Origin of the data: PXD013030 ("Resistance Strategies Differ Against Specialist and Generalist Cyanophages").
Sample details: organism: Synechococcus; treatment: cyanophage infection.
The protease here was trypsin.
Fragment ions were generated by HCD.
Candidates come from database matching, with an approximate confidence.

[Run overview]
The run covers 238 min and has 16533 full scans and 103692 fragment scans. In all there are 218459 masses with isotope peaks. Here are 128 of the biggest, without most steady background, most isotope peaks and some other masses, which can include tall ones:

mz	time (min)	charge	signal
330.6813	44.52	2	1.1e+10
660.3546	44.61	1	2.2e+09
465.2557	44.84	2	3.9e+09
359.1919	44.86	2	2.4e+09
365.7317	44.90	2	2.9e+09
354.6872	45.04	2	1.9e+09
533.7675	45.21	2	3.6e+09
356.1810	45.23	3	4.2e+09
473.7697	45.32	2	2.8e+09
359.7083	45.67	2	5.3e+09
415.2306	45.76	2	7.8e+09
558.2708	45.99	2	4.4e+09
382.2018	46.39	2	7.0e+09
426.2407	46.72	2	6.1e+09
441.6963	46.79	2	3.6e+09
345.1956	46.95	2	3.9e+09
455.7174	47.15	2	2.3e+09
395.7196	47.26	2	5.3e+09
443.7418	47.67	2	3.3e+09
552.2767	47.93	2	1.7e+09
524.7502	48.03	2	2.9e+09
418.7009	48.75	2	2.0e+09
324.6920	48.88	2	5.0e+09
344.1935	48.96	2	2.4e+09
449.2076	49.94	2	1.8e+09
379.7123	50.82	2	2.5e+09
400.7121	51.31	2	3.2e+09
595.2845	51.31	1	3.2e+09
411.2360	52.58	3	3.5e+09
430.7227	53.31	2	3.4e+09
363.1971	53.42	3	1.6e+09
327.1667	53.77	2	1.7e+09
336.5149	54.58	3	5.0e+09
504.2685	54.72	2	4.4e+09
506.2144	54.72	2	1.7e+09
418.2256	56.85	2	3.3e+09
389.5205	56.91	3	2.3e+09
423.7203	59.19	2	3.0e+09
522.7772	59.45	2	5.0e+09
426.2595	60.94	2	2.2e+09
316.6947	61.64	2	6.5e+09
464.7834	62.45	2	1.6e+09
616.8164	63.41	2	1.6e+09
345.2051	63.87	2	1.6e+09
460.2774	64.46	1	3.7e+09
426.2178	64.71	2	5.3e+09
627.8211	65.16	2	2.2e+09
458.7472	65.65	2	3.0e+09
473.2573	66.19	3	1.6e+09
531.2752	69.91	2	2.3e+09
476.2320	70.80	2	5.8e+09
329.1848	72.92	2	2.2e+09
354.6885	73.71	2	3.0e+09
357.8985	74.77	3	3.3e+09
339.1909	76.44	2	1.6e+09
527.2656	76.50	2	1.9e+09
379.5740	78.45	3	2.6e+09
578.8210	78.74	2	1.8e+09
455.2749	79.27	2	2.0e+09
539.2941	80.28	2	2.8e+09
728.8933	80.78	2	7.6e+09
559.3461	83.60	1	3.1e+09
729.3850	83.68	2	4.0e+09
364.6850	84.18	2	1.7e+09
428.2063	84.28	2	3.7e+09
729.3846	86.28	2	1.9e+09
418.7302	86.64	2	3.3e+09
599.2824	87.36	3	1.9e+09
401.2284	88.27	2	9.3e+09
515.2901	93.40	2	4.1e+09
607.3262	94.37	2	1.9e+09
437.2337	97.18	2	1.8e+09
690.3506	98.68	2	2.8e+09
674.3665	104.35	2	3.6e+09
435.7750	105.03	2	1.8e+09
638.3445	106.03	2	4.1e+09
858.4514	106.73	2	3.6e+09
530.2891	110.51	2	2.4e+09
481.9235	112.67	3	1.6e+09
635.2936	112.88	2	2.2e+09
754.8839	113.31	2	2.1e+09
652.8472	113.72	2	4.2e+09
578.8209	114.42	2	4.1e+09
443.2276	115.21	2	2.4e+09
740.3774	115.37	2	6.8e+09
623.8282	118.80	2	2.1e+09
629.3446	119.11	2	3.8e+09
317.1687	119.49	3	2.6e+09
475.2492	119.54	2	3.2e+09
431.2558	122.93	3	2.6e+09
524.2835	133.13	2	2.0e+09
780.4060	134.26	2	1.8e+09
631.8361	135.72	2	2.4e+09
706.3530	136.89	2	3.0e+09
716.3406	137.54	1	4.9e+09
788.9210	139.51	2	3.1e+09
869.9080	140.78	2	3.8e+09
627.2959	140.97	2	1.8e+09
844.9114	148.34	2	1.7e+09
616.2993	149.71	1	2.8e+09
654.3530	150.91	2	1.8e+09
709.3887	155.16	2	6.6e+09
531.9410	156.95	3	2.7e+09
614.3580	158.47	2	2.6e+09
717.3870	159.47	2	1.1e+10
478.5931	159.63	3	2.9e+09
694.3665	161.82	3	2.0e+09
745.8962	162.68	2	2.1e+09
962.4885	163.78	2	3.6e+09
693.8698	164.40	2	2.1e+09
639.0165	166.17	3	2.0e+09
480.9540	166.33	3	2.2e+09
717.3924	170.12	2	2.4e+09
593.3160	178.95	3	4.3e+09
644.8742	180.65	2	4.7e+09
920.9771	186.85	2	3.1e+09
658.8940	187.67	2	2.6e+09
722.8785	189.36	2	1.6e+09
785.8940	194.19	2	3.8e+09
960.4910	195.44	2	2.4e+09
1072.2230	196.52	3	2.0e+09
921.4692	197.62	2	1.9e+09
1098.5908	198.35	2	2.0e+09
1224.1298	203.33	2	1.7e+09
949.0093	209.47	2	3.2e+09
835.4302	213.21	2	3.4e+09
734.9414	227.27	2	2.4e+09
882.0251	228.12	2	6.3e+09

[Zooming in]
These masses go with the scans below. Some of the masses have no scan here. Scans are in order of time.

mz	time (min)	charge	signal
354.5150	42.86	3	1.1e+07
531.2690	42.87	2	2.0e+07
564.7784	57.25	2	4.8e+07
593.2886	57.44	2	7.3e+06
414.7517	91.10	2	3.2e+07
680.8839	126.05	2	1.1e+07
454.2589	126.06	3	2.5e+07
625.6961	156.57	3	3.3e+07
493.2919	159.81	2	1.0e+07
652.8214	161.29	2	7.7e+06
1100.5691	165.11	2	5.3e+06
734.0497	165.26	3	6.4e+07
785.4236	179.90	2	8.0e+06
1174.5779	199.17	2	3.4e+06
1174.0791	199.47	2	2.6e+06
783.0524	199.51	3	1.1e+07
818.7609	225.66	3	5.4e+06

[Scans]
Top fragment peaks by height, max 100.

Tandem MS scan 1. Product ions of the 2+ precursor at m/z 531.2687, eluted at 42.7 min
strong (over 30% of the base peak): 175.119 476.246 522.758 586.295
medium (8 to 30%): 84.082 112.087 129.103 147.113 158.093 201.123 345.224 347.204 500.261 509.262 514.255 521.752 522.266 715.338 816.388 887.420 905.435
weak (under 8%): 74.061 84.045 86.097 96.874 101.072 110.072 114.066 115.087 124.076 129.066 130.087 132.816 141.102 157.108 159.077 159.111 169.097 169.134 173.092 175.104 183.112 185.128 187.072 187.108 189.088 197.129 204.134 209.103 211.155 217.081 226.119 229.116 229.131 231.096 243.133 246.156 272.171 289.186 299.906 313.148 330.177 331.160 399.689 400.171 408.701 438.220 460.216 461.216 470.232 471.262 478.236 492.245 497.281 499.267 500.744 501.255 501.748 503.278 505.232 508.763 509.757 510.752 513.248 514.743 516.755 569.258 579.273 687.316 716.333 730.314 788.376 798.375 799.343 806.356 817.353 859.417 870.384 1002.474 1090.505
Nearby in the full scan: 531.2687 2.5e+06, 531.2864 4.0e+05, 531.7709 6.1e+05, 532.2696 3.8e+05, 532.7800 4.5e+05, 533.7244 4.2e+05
Proposed sequence: RVQSDETAR [0.99]
Marked peaks: {"y1": 175.119, "y2": 246.156, "y3": 347.204, "y4": 476.246, "y7": 806.356, "y8": 905.435, "b4": 471.262, "b5": 586.295, "b6": 715.338, "b7": 816.388, "b7(2+)": 408.701, "b8": 887.420, "y1-H2O": 157.108, "y1-NH3": 158.093, "y2-NH3": 229.131, "y3-NH3": 330.177, "b7-H2O": 798.375, "b7-H2O(2+)": 399.689, "b8-NH3": 870.384, "precursor-H2O(2+)": 522.266, "precursor-NH3(2+)": 522.758, "internal TA": 173.092, "internal ET": 231.096, "imm T": 74.061, "imm E-H2O": 84.045, "imm Q": 101.072, "imm R-NH3": 112.087}

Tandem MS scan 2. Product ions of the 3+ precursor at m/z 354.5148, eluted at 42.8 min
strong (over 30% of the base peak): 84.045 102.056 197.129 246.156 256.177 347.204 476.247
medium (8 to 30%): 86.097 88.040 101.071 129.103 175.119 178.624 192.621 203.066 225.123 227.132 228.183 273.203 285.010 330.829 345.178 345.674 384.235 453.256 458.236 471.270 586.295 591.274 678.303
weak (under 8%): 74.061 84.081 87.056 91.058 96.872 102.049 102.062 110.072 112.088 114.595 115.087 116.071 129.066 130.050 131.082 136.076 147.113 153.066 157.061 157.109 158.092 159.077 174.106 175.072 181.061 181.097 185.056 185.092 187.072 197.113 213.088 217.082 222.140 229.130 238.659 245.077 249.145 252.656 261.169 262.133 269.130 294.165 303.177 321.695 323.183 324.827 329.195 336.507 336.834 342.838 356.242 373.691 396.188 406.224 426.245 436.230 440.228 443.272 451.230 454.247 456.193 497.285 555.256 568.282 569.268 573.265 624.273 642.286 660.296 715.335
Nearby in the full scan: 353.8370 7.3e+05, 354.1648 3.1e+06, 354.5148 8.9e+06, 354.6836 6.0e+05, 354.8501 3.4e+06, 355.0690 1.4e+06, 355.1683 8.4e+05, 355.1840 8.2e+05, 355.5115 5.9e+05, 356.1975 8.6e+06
The same neutral mass as scan 1, at another charge and at about the same time. The peaks in common include scan 1's b4, b5, b6, y1, y2, y3 and y4.
Proposed sequence: RVQSDETAR [0.99]
Marked peaks: {"y1": 175.119, "y2": 246.156, "y3": 347.204, "y3(2+)": 174.106, "y4": 476.247, "y5": 591.274, "y6": 678.303, "b2": 256.177, "b3": 384.235, "b3(2+)": 192.621, "b4": 471.270, "b5": 586.295, "b6": 715.335, "y1-H2O": 157.109, "y1-NH3": 158.092, "y2-NH3": 229.130, "y3-H2O": 329.195, "y4-H2O": 458.236, "y5-H2O": 573.265, "y6-H2O": 660.296, "b4-H2O": 453.256, "b4-H2O(2+)": 227.132, "b5-H2O": 568.282, "b5-NH3": 569.268, "a2": 228.183, "a3": 356.242, "a4": 443.272, "imm T": 74.061, "imm E-H2O": 84.045, "imm D": 88.040, "imm Q": 101.071, "imm E": 102.056, "imm R-NH3": 112.088}

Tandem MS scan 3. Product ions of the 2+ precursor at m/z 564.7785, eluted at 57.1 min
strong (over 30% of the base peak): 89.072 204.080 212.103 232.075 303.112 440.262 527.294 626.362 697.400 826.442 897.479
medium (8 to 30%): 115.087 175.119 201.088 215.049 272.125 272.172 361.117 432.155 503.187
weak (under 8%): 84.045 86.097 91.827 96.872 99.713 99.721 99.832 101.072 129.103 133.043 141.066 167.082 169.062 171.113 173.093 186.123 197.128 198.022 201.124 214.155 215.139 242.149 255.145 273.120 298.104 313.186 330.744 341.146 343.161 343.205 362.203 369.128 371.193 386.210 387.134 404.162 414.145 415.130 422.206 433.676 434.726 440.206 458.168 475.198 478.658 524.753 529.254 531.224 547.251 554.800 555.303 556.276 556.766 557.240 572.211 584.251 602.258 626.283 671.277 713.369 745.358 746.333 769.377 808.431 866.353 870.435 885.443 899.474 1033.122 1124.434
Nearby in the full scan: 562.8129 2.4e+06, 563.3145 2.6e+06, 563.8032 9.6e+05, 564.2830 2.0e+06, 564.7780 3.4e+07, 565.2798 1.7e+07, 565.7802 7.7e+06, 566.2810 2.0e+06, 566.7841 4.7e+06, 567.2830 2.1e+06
Proposed sequence: AC[+57.0215]AEAVSPAPR [0.99]
Marked peaks: {"y1": 175.119, "y2": 272.172, "y4": 440.262, "y5": 527.294, "y6": 626.362, "y7": 697.400, "y8": 826.442, "y9": 897.479, "y10(2+)": 529.254, "b2": 232.075, "b3": 303.112, "b4": 432.155, "b5": 503.187, "b6": 602.258, "y2-NH3": 255.145, "y8-H2O": 808.431, "b4-H2O": 414.145, "b6-H2O": 584.251, "b7-H2O": 671.277, "a2": 204.080, "a4": 404.162, "a5": 475.198, "internal AV": 171.113, "internal AE-CO": 173.093, "internal AE": 201.088, "internal AEA": 272.125, "internal C[+57.0215]AE": 361.117, "internal AEAV": 371.193, "imm E-H2O": 84.045, "imm C(cam)": 133.043}

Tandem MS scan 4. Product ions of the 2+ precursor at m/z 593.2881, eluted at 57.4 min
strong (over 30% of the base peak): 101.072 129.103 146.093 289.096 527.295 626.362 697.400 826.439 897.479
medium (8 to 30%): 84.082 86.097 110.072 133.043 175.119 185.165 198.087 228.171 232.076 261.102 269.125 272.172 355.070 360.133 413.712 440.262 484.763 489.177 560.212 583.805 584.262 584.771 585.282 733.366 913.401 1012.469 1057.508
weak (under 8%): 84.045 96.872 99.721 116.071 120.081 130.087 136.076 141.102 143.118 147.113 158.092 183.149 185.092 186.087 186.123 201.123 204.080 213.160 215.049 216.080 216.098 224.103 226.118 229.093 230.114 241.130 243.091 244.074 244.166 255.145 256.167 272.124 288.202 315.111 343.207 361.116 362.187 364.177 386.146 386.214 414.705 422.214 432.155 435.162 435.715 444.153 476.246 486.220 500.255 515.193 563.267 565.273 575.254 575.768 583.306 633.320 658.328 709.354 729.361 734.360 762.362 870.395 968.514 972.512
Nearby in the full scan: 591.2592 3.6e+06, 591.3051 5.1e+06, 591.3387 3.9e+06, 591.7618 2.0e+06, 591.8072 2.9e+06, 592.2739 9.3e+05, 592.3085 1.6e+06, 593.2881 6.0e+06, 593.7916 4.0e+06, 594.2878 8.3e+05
Relative to scan 3, this peptide measures about 57.02 Da heavier. Shared peaks include scan 3's y1, y2, y4, y5, y6, y7, y8 and y9. Shifted by that mass: that scan's b2 to 289.096, b3 to 360.133, b4 to 489.177, b5 to 560.212.
Proposed sequence: [+57.0215]-AC[+57.0215]AEAVSPAPR [0.90]
Marked peaks: {"y1": 175.119, "y2": 272.172, "y3": 343.207, "y4": 440.262, "y5": 527.295, "y6": 626.362, "y7": 697.400, "y8": 826.439, "y9": 897.479, "y10": 1057.508, "b2": 289.096, "b3": 360.133, "b4": 489.177, "b5": 560.212, "y1-NH3": 158.092, "y2-NH3": 255.145, "a1": 101.072, "a2": 261.102, "precursor-NH3(2+)": 584.771, "internal SP": 185.092, "internal C[+57.0215]A-CO": 204.080, "internal C[+57.0215]A": 232.076, "internal AEA": 272.124, "internal C[+57.0215]AE": 361.116, "internal C[+57.0215]AEA": 432.155, "imm E-H2O": 84.045, "imm C(cam)": 133.043}

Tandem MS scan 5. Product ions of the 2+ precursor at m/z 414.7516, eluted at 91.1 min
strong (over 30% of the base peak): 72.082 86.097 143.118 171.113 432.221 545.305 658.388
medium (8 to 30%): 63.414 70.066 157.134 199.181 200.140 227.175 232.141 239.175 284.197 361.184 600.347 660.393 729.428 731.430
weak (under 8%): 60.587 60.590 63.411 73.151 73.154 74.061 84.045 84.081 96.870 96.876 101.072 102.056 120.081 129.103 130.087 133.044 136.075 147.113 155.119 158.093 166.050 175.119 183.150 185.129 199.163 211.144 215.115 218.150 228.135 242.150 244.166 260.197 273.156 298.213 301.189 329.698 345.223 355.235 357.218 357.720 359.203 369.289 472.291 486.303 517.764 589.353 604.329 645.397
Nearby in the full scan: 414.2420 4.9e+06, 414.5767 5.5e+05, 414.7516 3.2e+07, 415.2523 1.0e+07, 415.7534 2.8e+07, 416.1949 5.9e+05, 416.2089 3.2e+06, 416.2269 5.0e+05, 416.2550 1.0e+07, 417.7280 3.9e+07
Proposed sequence: VALLAEGR [0.99]
Marked peaks: {"y1": 175.119, "y2": 232.141, "y3": 361.184, "y4": 432.221, "y5": 545.305, "y5(2+)": 273.156, "y6": 658.388, "y6(2+)": 329.698, "y7": 729.428, "b2": 171.113, "b3": 284.197, "y1-NH3": 158.093, "y2-NH3": 215.115, "a2": 143.118, "internal AL-CO": 157.134, "internal AL": 185.129, "internal LL-CO": 199.181, "internal LL": 227.175, "internal ALL": 298.213, "imm V": 72.082, "imm E-H2O": 84.045, "imm L/I": 86.097, "imm E": 102.056}

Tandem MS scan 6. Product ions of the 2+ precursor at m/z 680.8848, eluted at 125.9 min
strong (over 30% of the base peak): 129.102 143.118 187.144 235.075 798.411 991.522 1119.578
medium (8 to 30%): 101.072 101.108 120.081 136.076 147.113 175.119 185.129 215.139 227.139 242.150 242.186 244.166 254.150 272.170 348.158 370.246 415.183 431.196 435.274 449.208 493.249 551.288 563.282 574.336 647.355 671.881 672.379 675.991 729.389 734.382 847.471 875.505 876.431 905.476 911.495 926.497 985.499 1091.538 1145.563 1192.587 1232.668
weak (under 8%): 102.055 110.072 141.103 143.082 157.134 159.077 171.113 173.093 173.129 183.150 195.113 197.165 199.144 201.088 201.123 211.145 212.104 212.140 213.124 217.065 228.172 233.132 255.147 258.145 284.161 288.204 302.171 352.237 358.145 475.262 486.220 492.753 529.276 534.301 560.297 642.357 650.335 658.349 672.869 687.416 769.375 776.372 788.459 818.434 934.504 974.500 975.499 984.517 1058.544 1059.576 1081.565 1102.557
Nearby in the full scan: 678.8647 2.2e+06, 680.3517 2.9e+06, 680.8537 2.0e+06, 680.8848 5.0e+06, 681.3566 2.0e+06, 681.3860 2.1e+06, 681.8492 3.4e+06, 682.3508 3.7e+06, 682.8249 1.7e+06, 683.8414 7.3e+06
Proposed sequence: KLQGSLSPDFIR [0.99]
Marked peaks: {"y1": 175.119, "y2": 288.204, "y3": 435.274, "y5": 647.355, "y6": 734.382, "y7": 847.471, "y8": 934.504, "y9": 991.522, "y10": 1119.578, "y10(2+)": 560.297, "y11": 1232.668, "b2": 242.186, "b3": 370.246, "b9": 926.497, "y9-NH3": 974.500, "y10-NH3": 1102.557, "y10-H2O(2+)": 551.288, "b3-H2O": 352.237, "a1": 101.108, "precursor-H2O(2+)": 671.881, "precursor-NH3(2+)": 672.379, "internal GSL": 258.145, "imm Q": 101.072, "imm F": 120.081, "y9-NH3+i": 975.499}

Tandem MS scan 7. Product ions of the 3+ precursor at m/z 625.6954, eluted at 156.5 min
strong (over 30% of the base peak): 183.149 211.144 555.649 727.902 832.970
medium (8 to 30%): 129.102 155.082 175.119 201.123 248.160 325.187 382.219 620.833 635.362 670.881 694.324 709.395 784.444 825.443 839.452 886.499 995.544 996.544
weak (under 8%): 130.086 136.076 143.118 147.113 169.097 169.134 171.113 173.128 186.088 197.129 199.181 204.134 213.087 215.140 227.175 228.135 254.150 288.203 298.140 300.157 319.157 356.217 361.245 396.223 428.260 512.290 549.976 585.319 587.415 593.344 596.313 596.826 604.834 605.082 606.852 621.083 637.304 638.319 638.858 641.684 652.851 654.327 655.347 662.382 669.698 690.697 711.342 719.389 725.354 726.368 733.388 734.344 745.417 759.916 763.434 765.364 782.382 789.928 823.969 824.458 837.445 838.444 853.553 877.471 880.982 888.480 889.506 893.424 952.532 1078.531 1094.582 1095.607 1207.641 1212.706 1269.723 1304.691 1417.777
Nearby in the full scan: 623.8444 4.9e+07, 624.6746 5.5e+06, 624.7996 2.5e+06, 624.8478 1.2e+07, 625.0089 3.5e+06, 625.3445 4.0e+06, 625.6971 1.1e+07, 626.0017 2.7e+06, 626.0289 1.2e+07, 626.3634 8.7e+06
Proposed sequence: PLPLNAGPAADRDLLLTK [0.99]
Marked peaks: {"y1": 147.113, "y2": 248.160, "y3": 361.245, "y5": 587.415, "y11": 1212.706, "y11(2+)": 606.852, "y12": 1269.723, "y12(2+)": 635.362, "y13(2+)": 670.881, "y14(2+)": 727.902, "y15(2+)": 784.444, "y16(2+)": 832.970, "y16(3+)": 555.649, "y17(2+)": 889.506, "y17(3+)": 593.344, "b2": 211.144, "y1-H2O": 129.102, "y1-NH3": 130.086, "y14-NH3(2+)": 719.389, "y16-H2O(2+)": 823.969, "y16-NH3(2+)": 824.458, "a2": 183.149, "internal GP": 155.082, "internal PA": 169.097, "internal NA": 186.088, "internal LT-H2O": 197.129, "internal LL-CO": 199.181, "internal LT": 215.140, "internal LL": 227.175, "internal LN": 228.135, "internal PLN": 325.187, "internal PLNA": 396.223}

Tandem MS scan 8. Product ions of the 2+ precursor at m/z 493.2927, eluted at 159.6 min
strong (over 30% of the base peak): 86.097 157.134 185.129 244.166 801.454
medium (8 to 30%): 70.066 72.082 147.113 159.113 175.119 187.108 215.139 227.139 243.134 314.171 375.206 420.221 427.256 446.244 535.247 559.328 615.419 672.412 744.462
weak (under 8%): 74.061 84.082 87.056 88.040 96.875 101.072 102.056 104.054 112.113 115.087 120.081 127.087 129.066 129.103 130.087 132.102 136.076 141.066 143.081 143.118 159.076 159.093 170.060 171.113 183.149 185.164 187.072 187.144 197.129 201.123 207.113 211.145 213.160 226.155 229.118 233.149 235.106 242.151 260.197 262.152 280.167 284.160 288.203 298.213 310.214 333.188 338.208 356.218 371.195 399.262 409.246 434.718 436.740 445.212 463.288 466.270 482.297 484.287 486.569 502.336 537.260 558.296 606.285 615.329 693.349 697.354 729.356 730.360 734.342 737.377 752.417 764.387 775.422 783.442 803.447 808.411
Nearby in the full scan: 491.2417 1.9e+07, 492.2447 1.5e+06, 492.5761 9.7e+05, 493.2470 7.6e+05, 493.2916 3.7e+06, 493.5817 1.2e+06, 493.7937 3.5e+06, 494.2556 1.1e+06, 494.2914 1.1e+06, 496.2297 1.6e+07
Proposed sequence: ALELLAMPK [0.99]
Marked peaks: {"y1": 147.113, "y2": 244.166, "y3": 375.206, "y4": 446.244, "y5": 559.328, "y5(2+)": 280.167, "y6": 672.412, "y7": 801.454, "b2": 185.129, "b3": 314.171, "b4": 427.256, "y1-H2O": 129.103, "y1-NH3": 130.087, "y2-H2O": 226.155, "y2-NH3": 227.139, "y7-H2O": 783.442, "b4-H2O": 409.246, "a2": 157.134, "a4": 399.262, "precursor-H2O(2+)": 484.287, "internal LE-CO": 215.139, "internal LE": 243.134, "internal LLA": 298.213, "internal LEL-H2O": 338.208, "internal LEL": 356.218, "imm P": 70.066, "imm K-NH3": 84.082, "imm L/I": 86.097, "imm E": 102.056, "imm M": 104.054}

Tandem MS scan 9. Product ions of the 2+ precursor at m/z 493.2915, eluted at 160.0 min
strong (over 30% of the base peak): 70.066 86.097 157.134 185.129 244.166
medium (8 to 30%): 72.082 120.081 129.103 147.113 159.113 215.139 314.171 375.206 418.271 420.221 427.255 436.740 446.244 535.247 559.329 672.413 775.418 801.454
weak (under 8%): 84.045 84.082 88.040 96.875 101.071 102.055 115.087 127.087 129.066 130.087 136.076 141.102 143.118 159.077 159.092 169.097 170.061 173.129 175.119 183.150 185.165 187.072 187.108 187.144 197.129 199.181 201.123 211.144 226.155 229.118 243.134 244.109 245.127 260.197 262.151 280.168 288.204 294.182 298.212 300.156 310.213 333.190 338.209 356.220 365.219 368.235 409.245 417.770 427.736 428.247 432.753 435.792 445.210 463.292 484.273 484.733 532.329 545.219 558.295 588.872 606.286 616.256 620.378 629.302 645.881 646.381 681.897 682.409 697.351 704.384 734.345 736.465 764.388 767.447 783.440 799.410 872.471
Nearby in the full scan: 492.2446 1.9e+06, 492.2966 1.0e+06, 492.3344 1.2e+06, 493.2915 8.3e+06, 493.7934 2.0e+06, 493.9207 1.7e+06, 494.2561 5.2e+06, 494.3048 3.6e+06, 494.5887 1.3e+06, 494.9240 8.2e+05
The same precursor as scan 8 and at about the same time. Shared peaks include scan 8's y1, y2, y3, y4, y5, y5(2+), y6 and y7.
Proposed sequence: ALELLAMPK [0.99]
Marked peaks: {"y1": 147.113, "y2": 244.166, "y3": 375.206, "y4": 446.244, "y5": 559.329, "y5(2+)": 280.168, "y6": 672.413, "y7": 801.454, "b2": 185.129, "b3": 314.171, "b4": 427.255, "y1-H2O": 129.103, "y1-NH3": 130.087, "y2-H2O": 226.155, "y7-H2O": 783.440, "b4-H2O": 409.245, "a2": 157.134, "internal LE-CO": 215.139, "internal LE": 243.134, "internal LLA": 298.212, "internal LEL-H2O": 338.209, "internal LEL": 356.220, "imm P": 70.066, "imm E-H2O": 84.045, "imm K-NH3": 84.082, "imm L/I": 86.097, "imm E": 102.055}

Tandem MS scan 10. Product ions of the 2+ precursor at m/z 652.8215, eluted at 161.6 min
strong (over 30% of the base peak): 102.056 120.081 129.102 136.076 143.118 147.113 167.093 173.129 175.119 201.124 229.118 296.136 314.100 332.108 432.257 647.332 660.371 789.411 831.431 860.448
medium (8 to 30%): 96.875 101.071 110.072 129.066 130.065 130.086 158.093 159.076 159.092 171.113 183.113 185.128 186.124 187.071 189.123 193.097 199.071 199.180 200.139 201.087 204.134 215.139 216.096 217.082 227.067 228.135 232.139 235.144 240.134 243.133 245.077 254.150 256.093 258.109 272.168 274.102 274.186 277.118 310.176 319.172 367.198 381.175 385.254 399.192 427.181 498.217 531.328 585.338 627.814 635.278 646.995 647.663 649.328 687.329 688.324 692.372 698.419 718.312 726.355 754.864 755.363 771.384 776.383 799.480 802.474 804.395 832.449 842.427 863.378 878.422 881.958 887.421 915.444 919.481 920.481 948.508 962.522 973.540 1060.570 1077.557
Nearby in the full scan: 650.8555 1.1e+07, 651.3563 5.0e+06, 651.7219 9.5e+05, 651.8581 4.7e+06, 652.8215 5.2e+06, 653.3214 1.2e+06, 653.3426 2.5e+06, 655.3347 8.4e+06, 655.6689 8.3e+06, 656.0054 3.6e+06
Proposed sequence: EDSLAEEVLSGR [0.99]
Marked peaks: {"y1": 175.119, "y2": 232.139, "y3": 319.172, "y4": 432.257, "y5": 531.328, "y6": 660.371, "y7": 789.411, "y8": 860.448, "y9": 973.540, "y10": 1060.570, "b2": 245.077, "b3": 332.108, "y1-NH3": 158.093, "y8-H2O": 842.427, "b2-H2O": 227.067, "b3-H2O": 314.100, "b4-H2O": 427.181, "b5-H2O": 498.217, "a1": 102.056, "a2": 217.082}

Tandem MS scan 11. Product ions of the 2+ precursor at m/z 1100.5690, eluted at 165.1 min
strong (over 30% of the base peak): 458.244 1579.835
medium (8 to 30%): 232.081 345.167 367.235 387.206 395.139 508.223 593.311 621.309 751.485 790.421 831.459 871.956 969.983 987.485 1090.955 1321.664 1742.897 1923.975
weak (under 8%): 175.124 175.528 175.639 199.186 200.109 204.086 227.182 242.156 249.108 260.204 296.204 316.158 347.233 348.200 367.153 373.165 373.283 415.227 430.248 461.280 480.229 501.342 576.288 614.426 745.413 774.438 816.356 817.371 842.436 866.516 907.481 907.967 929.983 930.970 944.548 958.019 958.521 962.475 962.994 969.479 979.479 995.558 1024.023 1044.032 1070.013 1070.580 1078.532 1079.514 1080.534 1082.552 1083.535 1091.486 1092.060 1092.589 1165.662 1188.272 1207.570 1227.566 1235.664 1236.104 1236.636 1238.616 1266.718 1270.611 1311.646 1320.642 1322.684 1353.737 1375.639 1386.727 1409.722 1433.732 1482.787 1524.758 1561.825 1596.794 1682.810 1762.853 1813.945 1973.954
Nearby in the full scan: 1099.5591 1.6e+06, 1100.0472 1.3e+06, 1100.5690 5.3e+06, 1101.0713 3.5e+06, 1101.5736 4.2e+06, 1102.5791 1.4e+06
Proposed sequence: IIC[+57.0215]AYPESTGLEDHLQIIK [0.99]
Marked peaks: {"y3": 373.283, "y4": 501.342, "y5": 614.426, "y6": 751.485, "y7": 866.516, "y8": 995.558, "y10": 1165.662, "y11": 1266.718, "y12": 1353.737, "y13": 1482.787, "y14": 1579.835, "y14(2+)": 790.421, "y15": 1742.897, "y15(2+)": 871.956, "y16": 1813.945, "y16(2+)": 907.481, "y17": 1973.954, "y17(2+)": 987.485, "y18(2+)": 1044.032, "b3": 387.206, "b4": 458.244, "b5": 621.309, "y14-H2O": 1561.825, "b17-NH3(2+)": 962.475, "a4": 430.248, "a5": 593.311, "precursor-NH3(2+)": 1092.060, "internal C[+57.0215]AY": 395.139, "internal IC[+57.0215]AY": 508.223}

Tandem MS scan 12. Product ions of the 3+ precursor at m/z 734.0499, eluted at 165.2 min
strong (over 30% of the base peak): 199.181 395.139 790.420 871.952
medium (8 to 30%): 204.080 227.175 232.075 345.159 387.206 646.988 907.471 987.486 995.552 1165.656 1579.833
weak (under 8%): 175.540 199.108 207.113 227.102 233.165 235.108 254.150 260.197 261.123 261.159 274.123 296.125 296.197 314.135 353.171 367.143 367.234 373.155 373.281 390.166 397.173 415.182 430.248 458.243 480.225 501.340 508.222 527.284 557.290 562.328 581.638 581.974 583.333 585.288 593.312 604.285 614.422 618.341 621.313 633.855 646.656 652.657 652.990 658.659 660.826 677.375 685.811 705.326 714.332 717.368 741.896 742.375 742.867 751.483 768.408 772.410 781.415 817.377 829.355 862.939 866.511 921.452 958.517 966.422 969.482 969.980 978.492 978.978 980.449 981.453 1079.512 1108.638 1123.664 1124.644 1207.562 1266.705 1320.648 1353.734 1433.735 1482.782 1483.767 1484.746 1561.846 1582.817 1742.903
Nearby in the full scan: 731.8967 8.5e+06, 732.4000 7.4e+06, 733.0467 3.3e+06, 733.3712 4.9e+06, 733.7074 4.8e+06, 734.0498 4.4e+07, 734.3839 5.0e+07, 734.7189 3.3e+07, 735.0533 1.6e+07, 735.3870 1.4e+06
The same neutral mass as scan 11, at another charge and at about the same time. The peaks in common include that scan's y12, y13, y14, y14(2+), y15, y15(2+), y16(2+) and y17(2+).
Proposed sequence: IIC[+57.0215]AYPESTGLEDHLQIIK [0.99]
Marked peaks: {"y2": 260.197, "y3": 373.281, "y4": 501.340, "y5": 614.422, "y6": 751.483, "y7": 866.511, "y8": 995.552, "y9": 1108.638, "y10": 1165.656, "y10(2+)": 583.333, "y11": 1266.705, "y11(2+)": 633.855, "y12": 1353.734, "y12(2+)": 677.375, "y13": 1482.782, "y13(2+)": 741.896, "y14": 1579.833, "y14(2+)": 790.420, "y15": 1742.903, "y15(2+)": 871.952, "y16(2+)": 907.471, "y17(2+)": 987.486, "y17(3+)": 658.659, "b2": 227.175, "b3": 387.206, "b4": 458.243, "b5": 621.313, "y14-H2O(2+)": 781.415, "y15-H2O(2+)": 862.939, "y17-NH3(2+)": 978.978, "a2": 199.181, "a4": 430.248, "a5": 593.312, "internal PE-CO": 199.108, "internal C[+57.0215]A-CO": 204.080, "internal AY-CO": 207.113, "internal PE": 227.102, "internal C[+57.0215]A": 232.075, "internal AY": 235.108, "internal YP": 261.123, "internal IC[+57.0215]": 274.123, "internal PES-H2O": 296.125, "internal PES": 314.135, "internal IC[+57.0215]A": 345.159, "internal YPE": 390.166, "internal C[+57.0215]AY": 395.139, "internal PEST": 415.182, "internal IC[+57.0215]AY": 508.222, "internal PESTGL": 585.288}

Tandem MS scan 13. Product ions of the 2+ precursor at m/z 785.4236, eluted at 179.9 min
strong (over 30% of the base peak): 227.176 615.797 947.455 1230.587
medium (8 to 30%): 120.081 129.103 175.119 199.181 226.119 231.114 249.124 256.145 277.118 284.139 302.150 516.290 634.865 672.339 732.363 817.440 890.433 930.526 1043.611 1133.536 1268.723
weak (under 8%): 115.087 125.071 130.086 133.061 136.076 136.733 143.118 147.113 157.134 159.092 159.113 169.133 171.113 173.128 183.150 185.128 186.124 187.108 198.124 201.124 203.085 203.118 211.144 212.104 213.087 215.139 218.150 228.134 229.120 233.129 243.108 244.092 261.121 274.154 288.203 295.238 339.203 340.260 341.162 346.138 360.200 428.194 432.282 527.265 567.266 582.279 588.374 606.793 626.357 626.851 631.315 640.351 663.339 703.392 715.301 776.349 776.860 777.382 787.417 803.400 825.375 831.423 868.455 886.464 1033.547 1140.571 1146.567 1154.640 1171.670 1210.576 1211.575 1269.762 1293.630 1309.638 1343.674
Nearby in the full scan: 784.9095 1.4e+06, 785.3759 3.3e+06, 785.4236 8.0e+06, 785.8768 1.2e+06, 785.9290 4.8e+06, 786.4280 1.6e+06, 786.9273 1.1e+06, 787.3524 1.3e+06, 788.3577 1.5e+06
Proposed sequence: LLLPWGSATDGVGQR [0.99]
Marked peaks: {"y1": 175.119, "y3": 360.200, "y5": 516.290, "y6": 631.315, "y7": 732.363, "y8": 803.400, "y9": 890.433, "y10": 947.455, "y11": 1133.536, "y11(2+)": 567.266, "y12": 1230.587, "y12(2+)": 615.797, "y13": 1343.674, "y13(2+)": 672.339, "b2": 227.176, "b3": 340.260, "y12-H2O(2+)": 606.793, "y13-H2O(2+)": 663.339, "a2": 199.181, "internal LP-CO": 183.150, "internal LP": 211.144, "internal PW-CO": 256.145, "internal PW": 284.139, "internal PWG": 341.162, "internal PWGS": 428.194, "imm W": 159.092}

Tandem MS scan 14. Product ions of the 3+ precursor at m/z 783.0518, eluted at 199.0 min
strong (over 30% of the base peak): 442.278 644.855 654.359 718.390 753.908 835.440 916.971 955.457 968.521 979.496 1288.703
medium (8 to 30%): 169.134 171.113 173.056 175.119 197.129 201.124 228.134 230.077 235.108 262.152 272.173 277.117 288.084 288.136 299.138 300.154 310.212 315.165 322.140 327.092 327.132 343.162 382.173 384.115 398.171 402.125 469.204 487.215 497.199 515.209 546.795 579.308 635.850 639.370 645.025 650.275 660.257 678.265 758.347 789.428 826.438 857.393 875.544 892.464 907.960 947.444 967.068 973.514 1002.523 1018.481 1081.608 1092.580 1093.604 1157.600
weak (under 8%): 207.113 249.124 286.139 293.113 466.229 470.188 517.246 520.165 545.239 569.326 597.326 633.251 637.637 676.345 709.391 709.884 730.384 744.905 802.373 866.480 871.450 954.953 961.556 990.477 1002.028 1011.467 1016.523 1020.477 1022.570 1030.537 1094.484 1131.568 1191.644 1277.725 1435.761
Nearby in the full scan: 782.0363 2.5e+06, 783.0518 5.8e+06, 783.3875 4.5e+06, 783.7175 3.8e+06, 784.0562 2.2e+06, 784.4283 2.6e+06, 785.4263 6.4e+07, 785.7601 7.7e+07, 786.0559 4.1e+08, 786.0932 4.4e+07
Proposed sequence: GDDGGLYYAFPVLSHTPDGLPR [0.99]
Marked peaks: {"y1": 175.119, "y2": 272.173, "y4": 442.278, "y6": 654.359, "y8": 892.464, "y9": 979.496, "y10": 1092.580, "y10(2+)": 546.795, "y11": 1191.644, "y12": 1288.703, "y12(2+)": 644.855, "y13": 1435.761, "y13(2+)": 718.390, "y14(2+)": 753.908, "y15(2+)": 835.440, "y16(2+)": 916.971, "y17(2+)": 973.514, "y18(2+)": 1002.028, "y19(2+)": 1030.537, "b2": 173.056, "b3": 288.084, "b5": 402.125, "b6": 515.209, "y12-H2O(2+)": 635.850, "y13-H2O(2+)": 709.391, "y14-H2O(2+)": 744.905, "y15-H2O(2+)": 826.438, "y16-H2O(2+)": 907.960, "b4-H2O": 327.092, "b5-H2O": 384.115, "b6-H2O": 497.199, "b7-H2O": 660.257, "a6": 487.215, "internal PV-CO": 169.134, "internal GL": 171.113, "internal PV": 197.129, "internal LS": 201.124, "internal YA-CO": 207.113, "internal GGL": 228.134, "internal DGG": 230.077, "internal YA": 235.108, "internal DGL": 286.139, "internal YY-CO": 299.138, "internal PVL": 310.212, "internal YY": 327.132, "internal DGGL": 343.162, "internal YAF": 382.173, "internal YYA": 398.171, "internal YYAF": 545.239, "y18(2+)+i": 1002.523}

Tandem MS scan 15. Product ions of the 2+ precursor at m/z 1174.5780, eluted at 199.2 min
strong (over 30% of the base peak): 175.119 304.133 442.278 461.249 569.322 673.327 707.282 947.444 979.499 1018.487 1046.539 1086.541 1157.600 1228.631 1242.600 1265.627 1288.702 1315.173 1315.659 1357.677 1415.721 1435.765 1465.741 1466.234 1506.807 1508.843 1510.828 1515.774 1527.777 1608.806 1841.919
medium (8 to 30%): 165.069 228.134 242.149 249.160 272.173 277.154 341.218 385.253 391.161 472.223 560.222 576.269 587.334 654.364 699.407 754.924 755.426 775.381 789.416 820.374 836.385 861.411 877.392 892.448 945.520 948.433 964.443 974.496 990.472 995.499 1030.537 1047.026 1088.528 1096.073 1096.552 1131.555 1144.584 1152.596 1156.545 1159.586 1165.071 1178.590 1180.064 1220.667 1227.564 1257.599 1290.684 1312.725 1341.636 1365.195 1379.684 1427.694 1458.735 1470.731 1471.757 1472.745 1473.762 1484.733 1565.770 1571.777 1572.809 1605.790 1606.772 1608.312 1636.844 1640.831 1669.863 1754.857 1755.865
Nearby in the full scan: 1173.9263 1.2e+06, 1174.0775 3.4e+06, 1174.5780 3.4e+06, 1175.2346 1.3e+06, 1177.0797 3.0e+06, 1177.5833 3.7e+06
Proposed sequence: GDDGGLYYAFPVLSHTPDGLPR selected as M+1 [0.99]
Marked peaks: {"y1": 175.119, "y2": 272.173, "y3": 385.253, "y4": 442.278, "y6": 654.364, "y8": 892.448, "y9": 979.499, "y12": 1288.702, "y13": 1435.765, "y14": 1506.807, "y15": 1669.863, "y19(2+)": 1030.537, "precursor-H2O(2+)": 1165.071}

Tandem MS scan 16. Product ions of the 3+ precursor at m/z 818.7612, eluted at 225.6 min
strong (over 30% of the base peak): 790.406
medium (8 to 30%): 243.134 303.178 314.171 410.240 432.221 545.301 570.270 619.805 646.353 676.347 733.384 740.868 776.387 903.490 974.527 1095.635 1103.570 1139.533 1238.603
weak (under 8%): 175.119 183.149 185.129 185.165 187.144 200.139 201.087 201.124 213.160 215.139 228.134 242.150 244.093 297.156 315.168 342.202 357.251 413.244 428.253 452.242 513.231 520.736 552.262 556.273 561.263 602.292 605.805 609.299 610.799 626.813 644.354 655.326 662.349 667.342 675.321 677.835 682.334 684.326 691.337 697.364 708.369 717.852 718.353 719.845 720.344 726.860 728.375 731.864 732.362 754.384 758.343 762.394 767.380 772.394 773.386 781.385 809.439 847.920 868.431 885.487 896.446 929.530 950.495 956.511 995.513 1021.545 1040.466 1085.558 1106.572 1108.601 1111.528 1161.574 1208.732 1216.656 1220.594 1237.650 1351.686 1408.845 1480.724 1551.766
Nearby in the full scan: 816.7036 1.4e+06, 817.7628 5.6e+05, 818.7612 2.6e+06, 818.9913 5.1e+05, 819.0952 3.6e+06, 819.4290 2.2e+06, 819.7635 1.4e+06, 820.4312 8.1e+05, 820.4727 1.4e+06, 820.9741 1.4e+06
Proposed sequence: DQSTVLHSGDVVLEAIGSTIEQR [0.90]
Marked peaks: {"y1": 175.119, "y2": 303.178, "y3": 432.221, "y4": 545.301, "y5": 646.353, "y6": 733.384, "y7": 790.406, "y8": 903.490, "y9": 974.527, "y10": 1103.570, "y11": 1216.656, "b2": 244.093, "b7": 781.385, "b10": 1040.466, "b10(2+)": 520.736, "b11": 1139.533, "b11(2+)": 570.270, "b12": 1238.603, "b12(2+)": 619.805, "b13": 1351.686, "b13(2+)": 676.347, "b14": 1480.724, "b14(2+)": 740.868, "b15": 1551.766, "b15(2+)": 776.387, "y5-NH3(2+)": 315.168, "y7-H2O": 772.394, "y7-NH3": 773.386, "y8-H2O": 885.487, "y9-H2O": 956.511, "y10-H2O": 1085.558, "b5-H2O": 513.231, "b11-H2O(2+)": 561.263, "b12-H2O": 1220.594, "b12-H2O(2+)": 610.799, "b13-H2O(2+)": 667.342, "b14-H2O(2+)": 731.864, "b14-NH3(2+)": 732.362, "b15-H2O(2+)": 767.380, "b18-NH3(2+)": 896.446, "internal AI": 185.129, "internal VL-CO": 185.165, "internal TI-CO": 187.144, "internal EA": 201.087, "internal TV": 201.124, "internal VL": 213.160, "internal TI": 215.139, "internal AIG": 242.150, "internal LE": 243.134, "internal DVV": 314.171, "internal VLE": 342.202}

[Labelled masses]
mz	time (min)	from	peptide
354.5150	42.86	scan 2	RVQSDETAR
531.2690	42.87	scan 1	RVQSDETAR
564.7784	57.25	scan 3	AC[+57.0215]AEAVSPAPR
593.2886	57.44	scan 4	[+57.0215]-AC[+57.0215]AEAVSPAPR
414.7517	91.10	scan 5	VALLAEGR
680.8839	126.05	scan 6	KLQGSLSPDFIR
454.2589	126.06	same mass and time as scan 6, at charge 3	KLQGSLSPDFIR
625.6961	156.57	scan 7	PLPLNAGPAADRDLLLTK
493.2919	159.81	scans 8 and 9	ALELLAMPK
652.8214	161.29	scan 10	EDSLAEEVLSGR
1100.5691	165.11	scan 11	IIC[+57.0215]AYPESTGLEDHLQIIK
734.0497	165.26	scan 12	IIC[+57.0215]AYPESTGLEDHLQIIK
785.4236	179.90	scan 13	LLLPWGSATDGVGQR
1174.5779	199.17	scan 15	GDDGGLYYAFPVLSHTPDGLPR selected as M+1
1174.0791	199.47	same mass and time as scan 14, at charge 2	GDDGGLYYAFPVLSHTPDGLPR
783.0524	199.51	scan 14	GDDGGLYYAFPVLSHTPDGLPR
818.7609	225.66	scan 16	DQSTVLHSGDVVLEAIGSTIEQR